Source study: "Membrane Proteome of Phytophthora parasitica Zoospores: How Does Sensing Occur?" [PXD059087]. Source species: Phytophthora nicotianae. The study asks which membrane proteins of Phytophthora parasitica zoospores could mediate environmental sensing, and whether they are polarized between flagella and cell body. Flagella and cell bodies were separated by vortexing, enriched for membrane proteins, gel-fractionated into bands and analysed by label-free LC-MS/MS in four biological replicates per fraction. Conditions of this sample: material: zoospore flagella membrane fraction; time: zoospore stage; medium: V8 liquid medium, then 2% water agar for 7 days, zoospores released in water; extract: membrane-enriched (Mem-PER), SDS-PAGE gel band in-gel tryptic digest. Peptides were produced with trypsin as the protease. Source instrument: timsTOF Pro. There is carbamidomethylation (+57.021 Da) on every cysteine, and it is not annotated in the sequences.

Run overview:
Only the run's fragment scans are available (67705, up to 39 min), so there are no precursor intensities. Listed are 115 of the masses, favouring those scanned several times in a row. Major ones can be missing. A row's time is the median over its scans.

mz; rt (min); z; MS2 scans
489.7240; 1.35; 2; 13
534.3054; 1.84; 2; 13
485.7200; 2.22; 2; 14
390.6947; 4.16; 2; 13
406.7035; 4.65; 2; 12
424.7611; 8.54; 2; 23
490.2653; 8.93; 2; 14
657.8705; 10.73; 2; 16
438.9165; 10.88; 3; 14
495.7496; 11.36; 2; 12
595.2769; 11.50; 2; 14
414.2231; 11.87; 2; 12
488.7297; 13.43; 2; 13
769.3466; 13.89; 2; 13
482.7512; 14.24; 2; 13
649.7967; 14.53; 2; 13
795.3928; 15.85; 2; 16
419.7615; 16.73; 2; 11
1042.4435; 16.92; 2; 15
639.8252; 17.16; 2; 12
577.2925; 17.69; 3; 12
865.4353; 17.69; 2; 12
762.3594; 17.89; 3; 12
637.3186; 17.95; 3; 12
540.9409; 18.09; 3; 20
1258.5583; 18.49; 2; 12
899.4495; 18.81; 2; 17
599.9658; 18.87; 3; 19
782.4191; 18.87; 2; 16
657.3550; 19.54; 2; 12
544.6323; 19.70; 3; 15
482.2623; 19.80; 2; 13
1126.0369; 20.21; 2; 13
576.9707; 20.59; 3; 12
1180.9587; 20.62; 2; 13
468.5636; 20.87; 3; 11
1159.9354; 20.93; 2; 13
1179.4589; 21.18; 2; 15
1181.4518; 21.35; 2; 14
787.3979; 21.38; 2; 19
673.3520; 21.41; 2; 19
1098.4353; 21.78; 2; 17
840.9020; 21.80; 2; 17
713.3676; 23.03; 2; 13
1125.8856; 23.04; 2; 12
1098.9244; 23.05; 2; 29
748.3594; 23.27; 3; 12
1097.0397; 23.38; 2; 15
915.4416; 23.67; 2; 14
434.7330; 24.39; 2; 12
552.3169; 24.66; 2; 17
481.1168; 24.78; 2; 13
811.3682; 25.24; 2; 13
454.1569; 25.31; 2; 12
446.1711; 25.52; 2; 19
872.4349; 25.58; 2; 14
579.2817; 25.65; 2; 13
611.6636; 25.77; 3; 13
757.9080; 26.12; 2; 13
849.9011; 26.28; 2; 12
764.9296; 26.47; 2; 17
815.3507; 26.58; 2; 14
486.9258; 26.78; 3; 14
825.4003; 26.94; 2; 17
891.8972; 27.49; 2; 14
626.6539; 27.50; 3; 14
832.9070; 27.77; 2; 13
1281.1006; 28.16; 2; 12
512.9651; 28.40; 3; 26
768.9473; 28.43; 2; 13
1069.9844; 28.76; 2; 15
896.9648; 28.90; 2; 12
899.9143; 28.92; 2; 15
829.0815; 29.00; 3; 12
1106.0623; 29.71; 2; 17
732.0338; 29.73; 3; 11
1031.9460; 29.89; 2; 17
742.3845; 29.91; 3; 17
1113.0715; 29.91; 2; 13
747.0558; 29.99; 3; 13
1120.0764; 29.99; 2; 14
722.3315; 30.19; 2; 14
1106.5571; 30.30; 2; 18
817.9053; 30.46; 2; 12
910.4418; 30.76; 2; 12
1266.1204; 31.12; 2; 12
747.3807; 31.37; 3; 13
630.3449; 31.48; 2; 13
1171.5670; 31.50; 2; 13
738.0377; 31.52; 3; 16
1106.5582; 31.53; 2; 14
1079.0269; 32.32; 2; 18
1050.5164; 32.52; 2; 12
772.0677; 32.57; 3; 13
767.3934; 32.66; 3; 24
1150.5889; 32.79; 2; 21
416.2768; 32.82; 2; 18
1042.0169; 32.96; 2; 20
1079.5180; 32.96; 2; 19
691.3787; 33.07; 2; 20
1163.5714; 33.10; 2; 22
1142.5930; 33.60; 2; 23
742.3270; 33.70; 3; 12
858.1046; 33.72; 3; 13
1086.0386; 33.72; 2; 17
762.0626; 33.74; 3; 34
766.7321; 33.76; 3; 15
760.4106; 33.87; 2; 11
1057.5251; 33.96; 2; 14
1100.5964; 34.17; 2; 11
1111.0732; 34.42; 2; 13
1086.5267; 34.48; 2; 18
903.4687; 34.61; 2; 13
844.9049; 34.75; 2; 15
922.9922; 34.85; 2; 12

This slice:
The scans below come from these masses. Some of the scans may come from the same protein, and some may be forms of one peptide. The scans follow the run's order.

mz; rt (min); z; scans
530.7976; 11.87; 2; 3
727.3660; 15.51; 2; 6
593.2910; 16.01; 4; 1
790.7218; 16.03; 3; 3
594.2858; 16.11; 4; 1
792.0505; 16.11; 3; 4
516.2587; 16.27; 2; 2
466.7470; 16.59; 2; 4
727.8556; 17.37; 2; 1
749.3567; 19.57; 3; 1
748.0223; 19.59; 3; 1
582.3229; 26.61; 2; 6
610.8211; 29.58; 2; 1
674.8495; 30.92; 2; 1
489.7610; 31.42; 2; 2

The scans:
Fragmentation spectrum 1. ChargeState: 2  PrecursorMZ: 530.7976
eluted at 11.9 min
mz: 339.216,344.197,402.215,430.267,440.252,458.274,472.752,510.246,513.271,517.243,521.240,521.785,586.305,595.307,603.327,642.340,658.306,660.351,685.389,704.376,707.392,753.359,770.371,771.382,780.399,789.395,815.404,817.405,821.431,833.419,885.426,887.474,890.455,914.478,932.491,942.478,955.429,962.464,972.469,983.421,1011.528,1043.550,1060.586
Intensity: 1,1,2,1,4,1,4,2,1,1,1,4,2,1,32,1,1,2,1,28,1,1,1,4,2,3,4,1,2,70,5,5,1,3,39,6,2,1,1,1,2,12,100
Peptide candidates:
1. KVETPSPFR [secure, 99%]
Source protein: Glutathione peroxidase (L917_00117, W2M4D6)
Labelled peaks: 603.33 y5 | 704.38 y6 | 833.42 y7 | 932.49 y8 | 402.22 y3-NH3 | 586.31 y5-NH3 | 815.40 y7-H2O | 914.48 y8-H2O | 440.25 b4-H2O | 521.79 p-H2O^2+ | 1060.59 p

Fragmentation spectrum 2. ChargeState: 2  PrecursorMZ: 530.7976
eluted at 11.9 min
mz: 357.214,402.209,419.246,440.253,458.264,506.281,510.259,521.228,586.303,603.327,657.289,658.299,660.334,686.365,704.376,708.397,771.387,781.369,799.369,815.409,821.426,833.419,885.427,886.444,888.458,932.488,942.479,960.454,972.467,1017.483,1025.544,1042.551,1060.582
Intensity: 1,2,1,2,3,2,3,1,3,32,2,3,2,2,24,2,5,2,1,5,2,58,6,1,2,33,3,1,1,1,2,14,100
The same precursor as scan 1 and at about the same time. The peaks in common include that scan's y5, y6, y7 and y8.
Peptide candidates:
1. KVETPSPFR [secure, 99%]
Source protein: Glutathione peroxidase (L917_00117, W2M4D6)
Labelled peaks: 419.25 y3 | 603.33 y5 | 704.38 y6 | 833.42 y7 | 932.49 y8 | 357.21 b3 | 458.26 b4 | 586.30 y5-NH3 | 686.37 y6-H2O | 815.41 y7-H2O | 440.25 b4-H2O | 1060.58 p

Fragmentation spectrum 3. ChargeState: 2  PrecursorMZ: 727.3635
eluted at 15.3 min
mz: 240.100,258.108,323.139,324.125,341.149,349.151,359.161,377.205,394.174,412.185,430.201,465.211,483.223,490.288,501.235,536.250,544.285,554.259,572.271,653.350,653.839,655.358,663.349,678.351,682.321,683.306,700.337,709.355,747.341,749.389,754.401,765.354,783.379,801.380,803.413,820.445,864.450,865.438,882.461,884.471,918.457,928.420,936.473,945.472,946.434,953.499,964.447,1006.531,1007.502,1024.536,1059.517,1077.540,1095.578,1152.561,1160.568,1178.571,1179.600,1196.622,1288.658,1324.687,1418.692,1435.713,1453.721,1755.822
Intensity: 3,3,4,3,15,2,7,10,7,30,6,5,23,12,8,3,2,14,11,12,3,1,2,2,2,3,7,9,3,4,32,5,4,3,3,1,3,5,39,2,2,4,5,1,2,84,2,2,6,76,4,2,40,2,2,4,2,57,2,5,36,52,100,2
Peptide candidates:
1. EQTAAAQTYLTEK [secure, 99%]
Source protein: Glutathione peroxidase (L917_00117, W2M4D6)
Labelled peaks: 377.21 y3 | 490.29 y4 | 653.35 y5 | 754.40 y6 | 882.46 y7 | 953.50 y8 | 1024.54 y9 | 1095.58 y10 | 1196.62 y11 | 1324.69 y12 | 258.11 b2 | 359.16 b3 | 430.20 b4 | 501.24 b5 | 572.27 b6 | 700.34 b7 | 801.38 b8 | 964.45 b9 | 1077.54 b10 | 1178.57 b11 | 864.45 y7-H2O | 865.44 y7-NH3 | 936.47 y8-NH3 | 1006.53 y9-H2O | 1007.50 y9-NH3 | 1179.60 y11-NH3 | 653.84 y12-H2O^2+ | 240.10 b2-H2O | 341.15 b3-H2O | 412.19 b4-H2O | 483.22 b5-H2O | 554.26 b6-H2O | 682.32 b7-H2O | 683.31 b7-NH3 | 783.38 b8-H2O | 946.43 b9-H2O | 1059.52 b10-H2O | 1160.57 b11-H2O | 1453.72 p

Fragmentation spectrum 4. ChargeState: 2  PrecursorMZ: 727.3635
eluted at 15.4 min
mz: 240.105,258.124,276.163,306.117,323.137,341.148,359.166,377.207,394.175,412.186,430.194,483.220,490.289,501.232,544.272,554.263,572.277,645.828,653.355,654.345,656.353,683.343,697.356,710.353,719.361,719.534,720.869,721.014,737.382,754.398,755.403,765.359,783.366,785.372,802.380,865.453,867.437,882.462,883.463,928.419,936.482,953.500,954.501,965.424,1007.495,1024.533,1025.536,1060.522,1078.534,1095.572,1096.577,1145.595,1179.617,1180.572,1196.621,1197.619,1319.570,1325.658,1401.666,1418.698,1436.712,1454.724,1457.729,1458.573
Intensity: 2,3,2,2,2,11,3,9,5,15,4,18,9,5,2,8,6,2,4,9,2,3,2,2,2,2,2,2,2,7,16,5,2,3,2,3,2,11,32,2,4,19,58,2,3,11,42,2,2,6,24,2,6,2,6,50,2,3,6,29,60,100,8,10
The same precursor as scan 3 and at about the same time. Recurring here: that scan's y4, y5, y6, y7, y8, y9, y10 and y11.
Peptide candidates:
1. EQTAAAQTYLTEK [secure, 99%]
Source protein: Glutathione peroxidase (L917_00117, W2M4D6)
Labelled peaks: 377.21 y3 | 490.29 y4 | 653.36 y5 | 754.40 y6 | 882.46 y7 | 953.50 y8 | 1024.53 y9 | 1095.57 y10 | 1196.62 y11 | 430.19 b4 | 501.23 b5 | 572.28 b6 | 737.38 y6-NH3 | 936.48 y8-NH3 | 1007.50 y9-NH3 | 1078.53 y10-NH3 | 341.15 b3-H2O | 412.19 b4-H2O | 483.22 b5-H2O | 554.26 b6-H2O | 783.37 b8-H2O | 544.27 a6

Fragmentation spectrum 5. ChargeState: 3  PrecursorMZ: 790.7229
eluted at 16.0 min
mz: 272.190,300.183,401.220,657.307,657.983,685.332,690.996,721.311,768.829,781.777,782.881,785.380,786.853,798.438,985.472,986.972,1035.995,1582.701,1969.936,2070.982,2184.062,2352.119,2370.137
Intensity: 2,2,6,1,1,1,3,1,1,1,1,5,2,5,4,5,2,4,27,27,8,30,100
Peptide candidates:
1. WLTPEEEKAEEETPAEPEKK [uncertain, 60%]
Source protein: Glutathione peroxidase (L917_00117, W2M4D6), if the peptide is right
Labelled peaks: 798.44 y7 | 1969.94 y17 | 985.47 y17^2+ | 2070.98 y18 | 1036.00 y18^2+ | 691.00 y18^3+ | 2184.06 y19 | 401.22 b3 | 786.85 b13^2+ | 2370.14 p

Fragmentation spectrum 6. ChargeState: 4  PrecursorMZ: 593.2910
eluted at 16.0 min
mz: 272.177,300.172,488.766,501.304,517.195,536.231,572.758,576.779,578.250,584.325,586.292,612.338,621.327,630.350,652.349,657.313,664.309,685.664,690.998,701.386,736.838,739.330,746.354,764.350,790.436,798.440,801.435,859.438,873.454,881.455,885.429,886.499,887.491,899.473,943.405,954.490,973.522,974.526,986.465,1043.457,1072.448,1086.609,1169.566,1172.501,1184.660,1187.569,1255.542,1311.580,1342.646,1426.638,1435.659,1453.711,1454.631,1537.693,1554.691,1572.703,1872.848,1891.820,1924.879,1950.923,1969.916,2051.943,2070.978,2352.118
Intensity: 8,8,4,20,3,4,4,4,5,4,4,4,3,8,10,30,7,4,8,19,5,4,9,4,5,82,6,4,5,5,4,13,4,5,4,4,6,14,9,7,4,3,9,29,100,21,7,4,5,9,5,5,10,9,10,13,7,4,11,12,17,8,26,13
Peptide candidates:
1. WLTPEEEKAEEETPAEPEKK [probable, 90%]
Source protein: Glutathione peroxidase (L917_00117, W2M4D6)
Labelled peaks: 501.30 y4 | 630.35 y5 | 701.39 y6 | 798.44 y7 | 899.47 y8 | 1872.85 y16 | 1969.92 y17 | 657.31 y17^3+ | 2070.98 y18 | 691.00 y18^3+ | 300.17 b2 | 1572.70 b13 | 612.34 y5-H2O | 1454.63 b12-NH3 | 1554.69 b13-H2O | 272.18 a2

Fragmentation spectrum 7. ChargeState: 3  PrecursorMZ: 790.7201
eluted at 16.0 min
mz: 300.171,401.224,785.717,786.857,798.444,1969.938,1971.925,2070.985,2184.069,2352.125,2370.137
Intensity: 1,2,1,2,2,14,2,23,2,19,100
Same neutral mass as scan 6, in a different charge state and at about the same time. The peaks in common include scan 6's b2, y7, y17 and y18.
Peptide candidates:
1. WLTPEEEKAEEETPAEPEKK [uncertain, 60%]
Source protein: Glutathione peroxidase (L917_00117, W2M4D6), if the peptide is right
Labelled peaks: 798.44 y7 | 1969.94 y17 | 2070.99 y18 | 2184.07 y19 | 300.17 b2 | 401.22 b3 | 786.86 b13^2+ | 2370.14 p

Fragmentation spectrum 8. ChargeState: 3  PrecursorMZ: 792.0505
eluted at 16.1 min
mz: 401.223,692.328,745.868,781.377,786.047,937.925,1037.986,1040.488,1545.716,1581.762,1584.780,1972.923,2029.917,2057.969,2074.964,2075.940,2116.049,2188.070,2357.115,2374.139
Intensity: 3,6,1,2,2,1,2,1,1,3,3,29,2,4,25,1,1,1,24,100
Peptide candidates:
1. WLTPEEEKAEEETTAEPEKK [uncertain, 60%]
Source protein: a variant or close relative of Glutathione peroxidase (L917_00117, W2M4D6), if the peptide is right
Labelled peaks: 2074.96 y18 | 1037.99 y18^2+ | 692.33 y18^3+ | 2188.07 y19 | 401.22 b3 | 2057.97 y18-NH3 | 786.05 p-H2O^3+ | 2374.14 p

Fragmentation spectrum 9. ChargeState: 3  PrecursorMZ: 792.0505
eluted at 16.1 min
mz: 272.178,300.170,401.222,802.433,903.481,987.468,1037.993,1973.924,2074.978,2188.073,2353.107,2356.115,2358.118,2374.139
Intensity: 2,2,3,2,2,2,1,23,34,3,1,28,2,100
Peptide candidates:
1. WLTPEEEKAEEETTAEPEKK [probable, 90%]
Source protein: a variant or close relative of Glutathione peroxidase (L917_00117, W2M4D6)
Labelled peaks: 802.43 y7 | 903.48 y8 | 1973.92 y17 | 987.47 y17^2+ | 2074.98 y18 | 1037.99 y18^2+ | 2188.07 y19 | 300.17 b2 | 401.22 b3 | 272.18 a2 | 2374.14 p

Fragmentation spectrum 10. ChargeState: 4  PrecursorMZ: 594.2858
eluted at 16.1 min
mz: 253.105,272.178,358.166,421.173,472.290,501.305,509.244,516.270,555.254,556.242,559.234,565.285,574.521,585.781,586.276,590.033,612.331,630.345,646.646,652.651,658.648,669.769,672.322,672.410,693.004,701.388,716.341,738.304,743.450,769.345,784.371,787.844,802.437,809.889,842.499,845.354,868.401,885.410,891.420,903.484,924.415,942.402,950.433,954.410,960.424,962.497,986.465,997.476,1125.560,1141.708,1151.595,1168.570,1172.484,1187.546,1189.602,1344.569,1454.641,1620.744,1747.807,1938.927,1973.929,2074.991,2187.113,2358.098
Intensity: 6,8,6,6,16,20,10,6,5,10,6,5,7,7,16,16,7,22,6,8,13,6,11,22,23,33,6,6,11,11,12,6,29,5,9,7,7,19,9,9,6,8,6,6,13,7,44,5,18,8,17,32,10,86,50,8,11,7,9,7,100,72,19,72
The same neutral mass as scan 9, at another charge and at about the same time. Shared peaks include scan 9's y7, y8, y17 and y18.
Peptide candidates:
1. WLTPEEEKAEEETTAEPEKK [secure, 99%]
Source protein: a variant or close relative of Glutathione peroxidase (L917_00117, W2M4D6)
Labelled peaks: 501.31 y4 | 630.35 y5 | 701.39 y6 | 802.44 y7 | 903.48 y8 | 809.89 y14^2+ | 1747.81 y15 | 1973.93 y17 | 658.65 y17^3+ | 2074.99 y18 | 885.41 b7 | 612.33 y5-H2O | 672.32 y12-H2O^2+ | 1454.64 b12-NH3 | 272.18 a2 | 590.03 p-NH3^4+

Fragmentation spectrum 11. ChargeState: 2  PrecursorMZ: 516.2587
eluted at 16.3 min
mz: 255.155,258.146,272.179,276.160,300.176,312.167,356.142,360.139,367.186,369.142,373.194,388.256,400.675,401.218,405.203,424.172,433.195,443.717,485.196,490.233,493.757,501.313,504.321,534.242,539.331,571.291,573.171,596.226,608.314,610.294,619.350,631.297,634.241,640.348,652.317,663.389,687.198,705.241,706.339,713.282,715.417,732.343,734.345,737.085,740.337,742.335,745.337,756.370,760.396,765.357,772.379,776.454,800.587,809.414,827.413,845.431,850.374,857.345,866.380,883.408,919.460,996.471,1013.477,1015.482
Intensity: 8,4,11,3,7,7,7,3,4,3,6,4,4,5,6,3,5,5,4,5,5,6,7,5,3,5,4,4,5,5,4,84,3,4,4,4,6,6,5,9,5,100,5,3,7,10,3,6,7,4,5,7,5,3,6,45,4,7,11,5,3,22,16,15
Compared with scan 6, this peptide measures about 1338.63 Da lighter. Shared peaks include scan 6's b2. Moved by the same mass: scan 6's y17 to 631.30 (y5 here), y18 to 732.34 (y6 here).
Peptide candidates:
1. WLTPEEEK [secure, 99%]
Source protein: Glutathione peroxidase (L917_00117, W2M4D6)
Labelled peaks: 276.16 y2 | 405.20 y3 | 534.24 y4 | 631.30 y5 | 732.34 y6 | 845.43 y7 | 300.18 b2 | 401.22 b3 | 756.37 b6 | 258.15 y2-H2O | 827.41 y7-H2O | 272.18 a2

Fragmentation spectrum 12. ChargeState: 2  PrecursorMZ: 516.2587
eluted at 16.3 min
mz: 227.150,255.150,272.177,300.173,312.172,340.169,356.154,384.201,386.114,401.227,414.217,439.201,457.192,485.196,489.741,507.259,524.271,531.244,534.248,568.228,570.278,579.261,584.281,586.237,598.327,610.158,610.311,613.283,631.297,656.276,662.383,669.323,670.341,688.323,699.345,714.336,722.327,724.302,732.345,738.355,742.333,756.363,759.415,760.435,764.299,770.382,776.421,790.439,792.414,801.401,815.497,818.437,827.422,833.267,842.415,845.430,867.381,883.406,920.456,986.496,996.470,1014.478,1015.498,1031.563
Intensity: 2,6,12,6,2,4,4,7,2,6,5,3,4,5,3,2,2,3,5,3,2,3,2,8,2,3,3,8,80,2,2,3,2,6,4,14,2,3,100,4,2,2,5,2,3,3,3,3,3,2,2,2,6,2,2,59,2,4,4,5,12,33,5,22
The same precursor as scan 11 and at about the same time. Shared peaks include scan 11's b2, b6, y4, y5, y6 and y7.
Peptide candidates:
1. WLTPEEEK [secure, 99%]
Source protein: Glutathione peroxidase (L917_00117, W2M4D6)
Labelled peaks: 534.25 y4 | 631.30 y5 | 732.35 y6 | 845.43 y7 | 300.17 b2 | 756.36 b6 | 613.28 y5-H2O | 714.34 y6-H2O | 827.42 y7-H2O | 414.22 y7-H2O^2+ | 738.36 b6-H2O | 272.18 a2 | 507.26 p-H2O^2+

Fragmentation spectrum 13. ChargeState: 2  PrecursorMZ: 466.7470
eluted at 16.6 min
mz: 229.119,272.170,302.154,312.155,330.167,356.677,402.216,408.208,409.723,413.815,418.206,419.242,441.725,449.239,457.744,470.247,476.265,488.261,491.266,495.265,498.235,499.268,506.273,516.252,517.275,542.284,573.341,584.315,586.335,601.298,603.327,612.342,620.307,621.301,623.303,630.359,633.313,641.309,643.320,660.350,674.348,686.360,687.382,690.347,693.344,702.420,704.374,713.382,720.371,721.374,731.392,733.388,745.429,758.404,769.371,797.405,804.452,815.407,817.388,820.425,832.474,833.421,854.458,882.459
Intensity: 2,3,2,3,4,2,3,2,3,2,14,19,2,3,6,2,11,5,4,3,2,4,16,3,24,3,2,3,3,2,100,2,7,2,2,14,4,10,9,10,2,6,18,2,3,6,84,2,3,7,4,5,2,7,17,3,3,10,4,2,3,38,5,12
Compared with scan 1, this peptide measures about 128.10 Da lighter. Shared peaks include scan 1's y5, y6 and y7.
Peptide candidates:
1. VETPSPFR [secure, 99%]
Source protein: Glutathione peroxidase (L917_00117, W2M4D6)
Labelled peaks: 419.24 y3 | 506.27 y4 | 603.33 y5 | 704.37 y6 | 833.42 y7 | 229.12 b2 | 330.17 b3 | 402.22 y3-NH3 | 488.26 y4-H2O | 686.36 y6-H2O | 815.41 y7-H2O | 408.21 y7-H2O^2+ | 312.16 b3-H2O | 457.74 p-H2O^2+
Likely interfering peptide: HVGLSM[+15.9949]AGLVADGR, 3+, precursor 466.91. Ions: 418.21 y4 | 517.28 y5 | 630.36 y6 | 641.31 b6 | 687.38 y7 | 769.37 b8 | 882.46 b9

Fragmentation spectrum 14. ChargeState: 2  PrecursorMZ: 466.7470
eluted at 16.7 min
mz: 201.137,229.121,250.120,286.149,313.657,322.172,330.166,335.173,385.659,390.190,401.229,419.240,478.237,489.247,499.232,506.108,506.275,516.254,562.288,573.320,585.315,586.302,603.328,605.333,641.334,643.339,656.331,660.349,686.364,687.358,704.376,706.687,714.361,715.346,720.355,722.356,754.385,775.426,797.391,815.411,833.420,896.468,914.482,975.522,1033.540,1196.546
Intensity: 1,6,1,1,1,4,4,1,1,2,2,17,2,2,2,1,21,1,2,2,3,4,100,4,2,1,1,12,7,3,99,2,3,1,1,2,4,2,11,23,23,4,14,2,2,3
Same precursor as scan 13 and at about the same time. Recurring here: scan 13's b2, b3, y3, y4, y5, y6 and y7.
Peptide candidates:
1. VETPSPFR [secure, 99%]
Source protein: Glutathione peroxidase (L917_00117, W2M4D6)
Labelled peaks: 419.24 y3 | 506.28 y4 | 603.33 y5 | 704.38 y6 | 833.42 y7 | 229.12 b2 | 330.17 b3 | 401.23 y3-H2O | 489.25 y4-NH3 | 585.32 y5-H2O | 586.30 y5-NH3 | 686.36 y6-H2O | 815.41 y7-H2O

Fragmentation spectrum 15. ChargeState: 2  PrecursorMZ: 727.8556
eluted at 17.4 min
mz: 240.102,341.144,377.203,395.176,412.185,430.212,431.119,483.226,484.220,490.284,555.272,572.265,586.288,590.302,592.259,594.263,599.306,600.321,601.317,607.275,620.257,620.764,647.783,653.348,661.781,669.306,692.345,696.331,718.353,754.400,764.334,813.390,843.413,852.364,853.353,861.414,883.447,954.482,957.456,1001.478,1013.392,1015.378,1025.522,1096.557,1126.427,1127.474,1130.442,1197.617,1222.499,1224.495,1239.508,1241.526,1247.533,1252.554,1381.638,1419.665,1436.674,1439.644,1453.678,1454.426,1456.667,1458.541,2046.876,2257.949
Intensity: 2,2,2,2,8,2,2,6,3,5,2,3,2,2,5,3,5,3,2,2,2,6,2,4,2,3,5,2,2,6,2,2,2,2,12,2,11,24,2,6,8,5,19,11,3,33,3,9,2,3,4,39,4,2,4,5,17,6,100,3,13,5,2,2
Relative to scan 3, this peptide measures about 0.98 Da heavier. Shared peaks include scan 3's b6, y3, y4, y5 and y6. Moved by the same mass: scan 3's y7 to 883.45, y8 to 954.48, y9 to 1025.52, y10 to 1096.56, y11 to 1197.62.
Peptide candidates:
1. EQTAAAQ[+0.9840]TYLTEK [secure, 99%]
Source protein: Glutathione peroxidase (L917_00117, W2M4D6)
Labelled peaks: 377.20 y3 | 490.28 y4 | 653.35 y5 | 754.40 y6 | 883.45 y7 | 954.48 y8 | 1025.52 y9 | 1096.56 y10 | 1197.62 y11 | 599.31 y11^2+ | 572.27 b6 | 590.30 y11-H2O^2+ | 240.10 b2-H2O | 341.14 b3-H2O | 412.19 b4-H2O | 483.23 b5-H2O

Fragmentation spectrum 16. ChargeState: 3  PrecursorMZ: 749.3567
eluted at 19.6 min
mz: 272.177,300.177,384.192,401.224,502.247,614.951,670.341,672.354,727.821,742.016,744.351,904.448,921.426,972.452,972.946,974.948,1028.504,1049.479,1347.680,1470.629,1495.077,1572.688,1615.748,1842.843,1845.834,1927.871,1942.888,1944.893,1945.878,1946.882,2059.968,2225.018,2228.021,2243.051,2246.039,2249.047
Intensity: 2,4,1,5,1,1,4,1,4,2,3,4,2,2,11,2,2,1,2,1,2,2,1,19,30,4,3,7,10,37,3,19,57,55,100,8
Against scan 9, this peptide measures about 128.08 Da lighter. The peaks in common include that scan's b2 and b3. Shifted by that mass: that scan's y17 to 1845.83 (y16 here), y18 to 1946.88 (y17 here), y19 to 2059.97 (y18 here).
Peptide candidates:
1. WLTPEEEKAEEETTAEPEK [favoured, 80%]
Source protein: a variant or close relative of Glutathione peroxidase (L917_00117, W2M4D6), if the peptide is right
Labelled peaks: 502.25 y4 | 904.45 y8 | 1845.83 y16 | 1946.88 y17 | 2059.97 y18 | 300.18 b2 | 401.22 b3 | 1572.69 b13 | 727.82 b12-NH3^2+ | 272.18 a2 | 2246.04 p

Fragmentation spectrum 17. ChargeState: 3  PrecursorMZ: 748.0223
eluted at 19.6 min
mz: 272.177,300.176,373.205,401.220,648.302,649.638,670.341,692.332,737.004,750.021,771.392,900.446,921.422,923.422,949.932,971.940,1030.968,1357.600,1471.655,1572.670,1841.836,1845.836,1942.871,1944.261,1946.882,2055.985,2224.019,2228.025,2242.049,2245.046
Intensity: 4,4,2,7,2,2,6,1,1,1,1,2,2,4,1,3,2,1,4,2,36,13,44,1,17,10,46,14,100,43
Against scan 6, the neutral mass is about 128.09 Da lighter. The peaks in common include that scan's b2. Shifted by that mass: that scan's y4 to 373.21 (y3 here), y7 to 670.34 (y6 here), y8 to 771.39 (y7 here), y17 to 1841.84 (y16 here), y18 to 1942.87 (y17 here).
Peptide candidates:
1. WLTPEEEKAEEETPAEPEK [probable, 90%]
Source protein: Glutathione peroxidase (L917_00117, W2M4D6)
Labelled peaks: 373.21 y3 | 670.34 y6 | 771.39 y7 | 900.45 y8 | 1841.84 y16 | 921.42 y16^2+ | 1942.87 y17 | 971.94 y17^2+ | 648.30 y17^3+ | 2055.99 y18 | 300.18 b2 | 401.22 b3 | 1471.66 b12 | 272.18 a2 | 2242.05 p

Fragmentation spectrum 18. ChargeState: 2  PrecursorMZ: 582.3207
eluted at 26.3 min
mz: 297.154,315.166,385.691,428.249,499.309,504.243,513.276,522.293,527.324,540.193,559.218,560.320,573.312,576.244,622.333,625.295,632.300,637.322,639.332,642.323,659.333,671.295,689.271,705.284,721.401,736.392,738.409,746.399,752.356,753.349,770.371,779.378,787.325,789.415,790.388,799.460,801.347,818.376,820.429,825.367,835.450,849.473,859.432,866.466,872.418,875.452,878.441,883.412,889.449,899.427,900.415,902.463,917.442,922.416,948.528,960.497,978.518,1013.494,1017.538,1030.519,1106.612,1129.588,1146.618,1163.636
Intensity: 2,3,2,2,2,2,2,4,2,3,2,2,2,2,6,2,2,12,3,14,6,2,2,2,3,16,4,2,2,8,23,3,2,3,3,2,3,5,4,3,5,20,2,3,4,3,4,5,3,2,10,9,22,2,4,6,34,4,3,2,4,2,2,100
Peptide candidates:
1. GKELVDFLDK [secure, 99%]
Source protein: Glutathione peroxidase (L917_00117, W2M4D6)
Labelled peaks: 522.29 y4 | 637.32 y5 | 736.39 y6 | 849.47 y7 | 978.52 y8 | 1106.61 y9 | 315.17 b3 | 428.25 b4 | 527.32 b5 | 789.42 b7 | 1017.54 b9 | 960.50 y8-H2O | 297.15 b3-H2O | 573.31 p-H2O^2+ | 1163.64 p

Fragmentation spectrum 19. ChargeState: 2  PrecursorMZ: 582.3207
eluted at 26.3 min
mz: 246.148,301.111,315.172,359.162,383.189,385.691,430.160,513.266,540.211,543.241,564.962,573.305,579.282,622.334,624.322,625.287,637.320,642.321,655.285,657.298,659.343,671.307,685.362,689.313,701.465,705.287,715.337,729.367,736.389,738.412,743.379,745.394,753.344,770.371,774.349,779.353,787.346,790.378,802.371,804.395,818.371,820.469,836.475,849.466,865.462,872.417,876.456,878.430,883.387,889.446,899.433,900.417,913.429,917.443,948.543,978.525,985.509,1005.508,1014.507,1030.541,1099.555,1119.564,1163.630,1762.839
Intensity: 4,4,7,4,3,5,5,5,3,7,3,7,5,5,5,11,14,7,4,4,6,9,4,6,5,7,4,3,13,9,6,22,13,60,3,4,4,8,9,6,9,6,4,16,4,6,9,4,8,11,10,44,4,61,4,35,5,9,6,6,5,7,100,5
The same precursor as scan 18 and at about the same time. Shared peaks include scan 18's b3, y5, y6, y7 and y8.
Peptide candidates:
1. GKELVDFLDK [probable, 90%]
Source protein: Glutathione peroxidase (L917_00117, W2M4D6)
Labelled peaks: 637.32 y5 | 736.39 y6 | 849.47 y7 | 978.53 y8 | 315.17 b3 | 573.31 p-H2O^2+ | 1163.63 p

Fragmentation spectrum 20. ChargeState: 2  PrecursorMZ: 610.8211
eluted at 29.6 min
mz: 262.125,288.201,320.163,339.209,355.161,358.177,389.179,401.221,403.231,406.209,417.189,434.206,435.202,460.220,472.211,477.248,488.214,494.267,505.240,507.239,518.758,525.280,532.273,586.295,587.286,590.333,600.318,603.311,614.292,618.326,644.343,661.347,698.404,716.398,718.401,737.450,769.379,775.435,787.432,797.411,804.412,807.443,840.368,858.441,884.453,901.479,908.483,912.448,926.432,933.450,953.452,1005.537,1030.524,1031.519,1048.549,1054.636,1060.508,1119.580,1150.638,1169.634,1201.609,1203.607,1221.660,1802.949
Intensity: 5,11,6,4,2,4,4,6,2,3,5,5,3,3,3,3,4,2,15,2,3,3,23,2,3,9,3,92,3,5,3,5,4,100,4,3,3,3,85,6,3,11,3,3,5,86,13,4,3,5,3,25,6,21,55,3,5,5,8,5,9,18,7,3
Peptide candidates:
1. TAFNALAEDLR [secure, 99%]
Source protein: Glutathione peroxidase (L917_00117, W2M4D6)
Labelled peaks: 288.20 y2 | 403.23 y3 | 532.27 y4 | 603.31 y5 | 716.40 y6 | 787.43 y7 | 901.48 y8 | 1048.55 y9 | 1119.58 y10 | 320.16 b3 | 434.21 b4 | 505.24 b5 | 618.33 b6 | 884.45 y8-NH3 | 1030.52 y9-H2O | 1031.52 y9-NH3 | 488.21 b5-NH3 | 600.32 b6-H2O | 406.21 a4 | 477.25 a5 | 590.33 a6

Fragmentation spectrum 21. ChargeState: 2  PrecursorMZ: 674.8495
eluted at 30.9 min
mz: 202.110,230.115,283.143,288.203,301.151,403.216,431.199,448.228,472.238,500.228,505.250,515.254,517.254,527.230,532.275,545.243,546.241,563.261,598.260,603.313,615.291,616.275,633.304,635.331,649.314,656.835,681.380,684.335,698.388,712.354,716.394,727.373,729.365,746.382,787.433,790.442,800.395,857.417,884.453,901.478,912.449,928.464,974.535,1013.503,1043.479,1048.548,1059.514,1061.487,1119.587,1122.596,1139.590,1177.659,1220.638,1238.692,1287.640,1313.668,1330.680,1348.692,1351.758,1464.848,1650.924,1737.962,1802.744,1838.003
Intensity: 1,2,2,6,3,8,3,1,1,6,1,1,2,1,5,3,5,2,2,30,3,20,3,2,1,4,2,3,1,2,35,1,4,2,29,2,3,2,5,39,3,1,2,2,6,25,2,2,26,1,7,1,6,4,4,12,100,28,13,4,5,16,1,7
Relative to scan 20, the neutral mass is about 128.06 Da heavier. The peaks in common include that scan's y2, y4, y5, y6, y7, y8, y9 and y10. Moved by the same mass: scan 20's b3 to 448.23 (b4 here), b5 to 633.30 (b6 here), b6 to 746.38 (b7 here).
Peptide candidates:
1. QTAFNALAEDLR [secure, 99%]
Source protein: Glutathione peroxidase (L917_00117, W2M4D6)
Labelled peaks: 288.20 y2 | 532.28 y4 | 603.31 y5 | 716.39 y6 | 787.43 y7 | 901.48 y8 | 1048.55 y9 | 1119.59 y10 | 1220.64 y11 | 230.12 b2 | 301.15 b3 | 448.23 b4 | 633.30 b6 | 746.38 b7 | 1061.49 b10 | 515.25 y4-NH3 | 698.39 y6-H2O | 884.45 y8-NH3 | 283.14 b3-H2O | 431.20 b4-NH3 | 545.24 b5-NH3 | 615.29 b6-H2O | 616.28 b6-NH3 | 729.37 b7-NH3 | 800.40 b8-NH3 | 928.46 b9-H2O | 1043.48 b10-H2O | 1348.69 p

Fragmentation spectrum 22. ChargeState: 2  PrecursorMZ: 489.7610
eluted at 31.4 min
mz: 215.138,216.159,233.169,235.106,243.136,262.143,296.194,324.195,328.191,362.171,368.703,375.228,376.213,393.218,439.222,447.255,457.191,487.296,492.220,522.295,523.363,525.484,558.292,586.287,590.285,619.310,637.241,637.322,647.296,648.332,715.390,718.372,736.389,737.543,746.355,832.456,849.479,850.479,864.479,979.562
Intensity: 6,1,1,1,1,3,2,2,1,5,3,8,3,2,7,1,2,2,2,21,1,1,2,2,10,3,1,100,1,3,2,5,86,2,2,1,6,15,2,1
Relative to scan 18, this peptide measures about 185.12 Da lighter. The peaks in common include scan 18's y4, y5, y6 and y7. Moved by the same mass: that scan's b4 to 243.14 (b2 here).
Peptide candidates:
1. ELVDFLDK [secure, 99%]
Source protein: Glutathione peroxidase (L917_00117, W2M4D6)
Labelled peaks: 262.14 y2 | 375.23 y3 | 522.30 y4 | 637.32 y5 | 736.39 y6 | 368.70 y6^2+ | 849.48 y7 | 243.14 b2 | 619.31 y5-H2O | 718.37 y6-H2O | 832.46 y7-NH3 | 324.20 b3-H2O | 439.22 b4-H2O | 586.29 b5-H2O | 215.14 a2 | 328.19 int. LVD | 362.17 int. VDF

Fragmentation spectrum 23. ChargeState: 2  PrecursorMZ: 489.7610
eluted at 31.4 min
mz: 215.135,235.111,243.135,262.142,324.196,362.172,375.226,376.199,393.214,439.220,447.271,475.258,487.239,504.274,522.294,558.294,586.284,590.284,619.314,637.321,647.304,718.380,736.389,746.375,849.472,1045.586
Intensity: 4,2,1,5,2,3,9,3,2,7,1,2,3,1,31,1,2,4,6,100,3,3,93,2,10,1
Same precursor as scan 22 and at about the same time. Shared peaks include scan 22's b2, y2, y3, y4, y5, y6 and y7.
Peptide candidates:
1. ELVDFLDK [secure, 99%]
Source protein: Glutathione peroxidase (L917_00117, W2M4D6)
Labelled peaks: 262.14 y2 | 375.23 y3 | 522.29 y4 | 637.32 y5 | 736.39 y6 | 849.47 y7 | 243.14 b2 | 619.31 y5-H2O | 718.38 y6-H2O | 324.20 b3-H2O | 439.22 b4-H2O | 586.28 b5-H2O | 362.17 int. VDF | 475.26 int. LVDF

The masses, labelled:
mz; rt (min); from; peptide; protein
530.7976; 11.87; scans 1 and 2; KVETPSPFR; Glutathione peroxidase (W2M4D6)
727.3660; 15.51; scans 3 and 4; EQTAAAQTYLTEK; Glutathione peroxidase (W2M4D6)
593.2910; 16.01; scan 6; WLTPEEEKAEEETPAEPEKK; Glutathione peroxidase (W2M4D6)
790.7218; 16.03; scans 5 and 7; WLTPEEEKAEEETPAEPEKK (uncertain); Glutathione peroxidase (W2M4D6), if the peptide is right
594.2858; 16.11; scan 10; WLTPEEEKAEEETTAEPEKK; a variant or close relative of Glutathione peroxidase (W2M4D6)
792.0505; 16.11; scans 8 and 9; WLTPEEEKAEEETTAEPEKK; a variant or close relative of Glutathione peroxidase (W2M4D6)
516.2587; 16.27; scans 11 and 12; WLTPEEEK; Glutathione peroxidase (W2M4D6)
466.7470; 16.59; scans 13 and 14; VETPSPFR; Glutathione peroxidase (W2M4D6)
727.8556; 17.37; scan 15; EQTAAAQ[+0.9840]TYLTEK; Glutathione peroxidase (W2M4D6)
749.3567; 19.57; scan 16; WLTPEEEKAEEETTAEPEK (uncertain); a variant or close relative of Glutathione peroxidase (W2M4D6), if the peptide is right
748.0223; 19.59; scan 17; WLTPEEEKAEEETPAEPEK; Glutathione peroxidase (W2M4D6)
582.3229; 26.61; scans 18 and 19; GKELVDFLDK; Glutathione peroxidase (W2M4D6)
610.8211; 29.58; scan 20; TAFNALAEDLR; Glutathione peroxidase (W2M4D6)
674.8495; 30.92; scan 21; QTAFNALAEDLR; Glutathione peroxidase (W2M4D6)
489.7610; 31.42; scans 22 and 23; ELVDFLDK; Glutathione peroxidase (W2M4D6)

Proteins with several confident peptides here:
- Scans 1, 2, 3, 4, 6, 9, 10, 11, 12, 13, 14, 15, 17, 18, 19, 20, 21, 22 and 23: 11 peptides of Glutathione peroxidase (L917_00117, W2M4D6) or of its close relatives. Scans 5, 7, 8 and 16 may belong here too.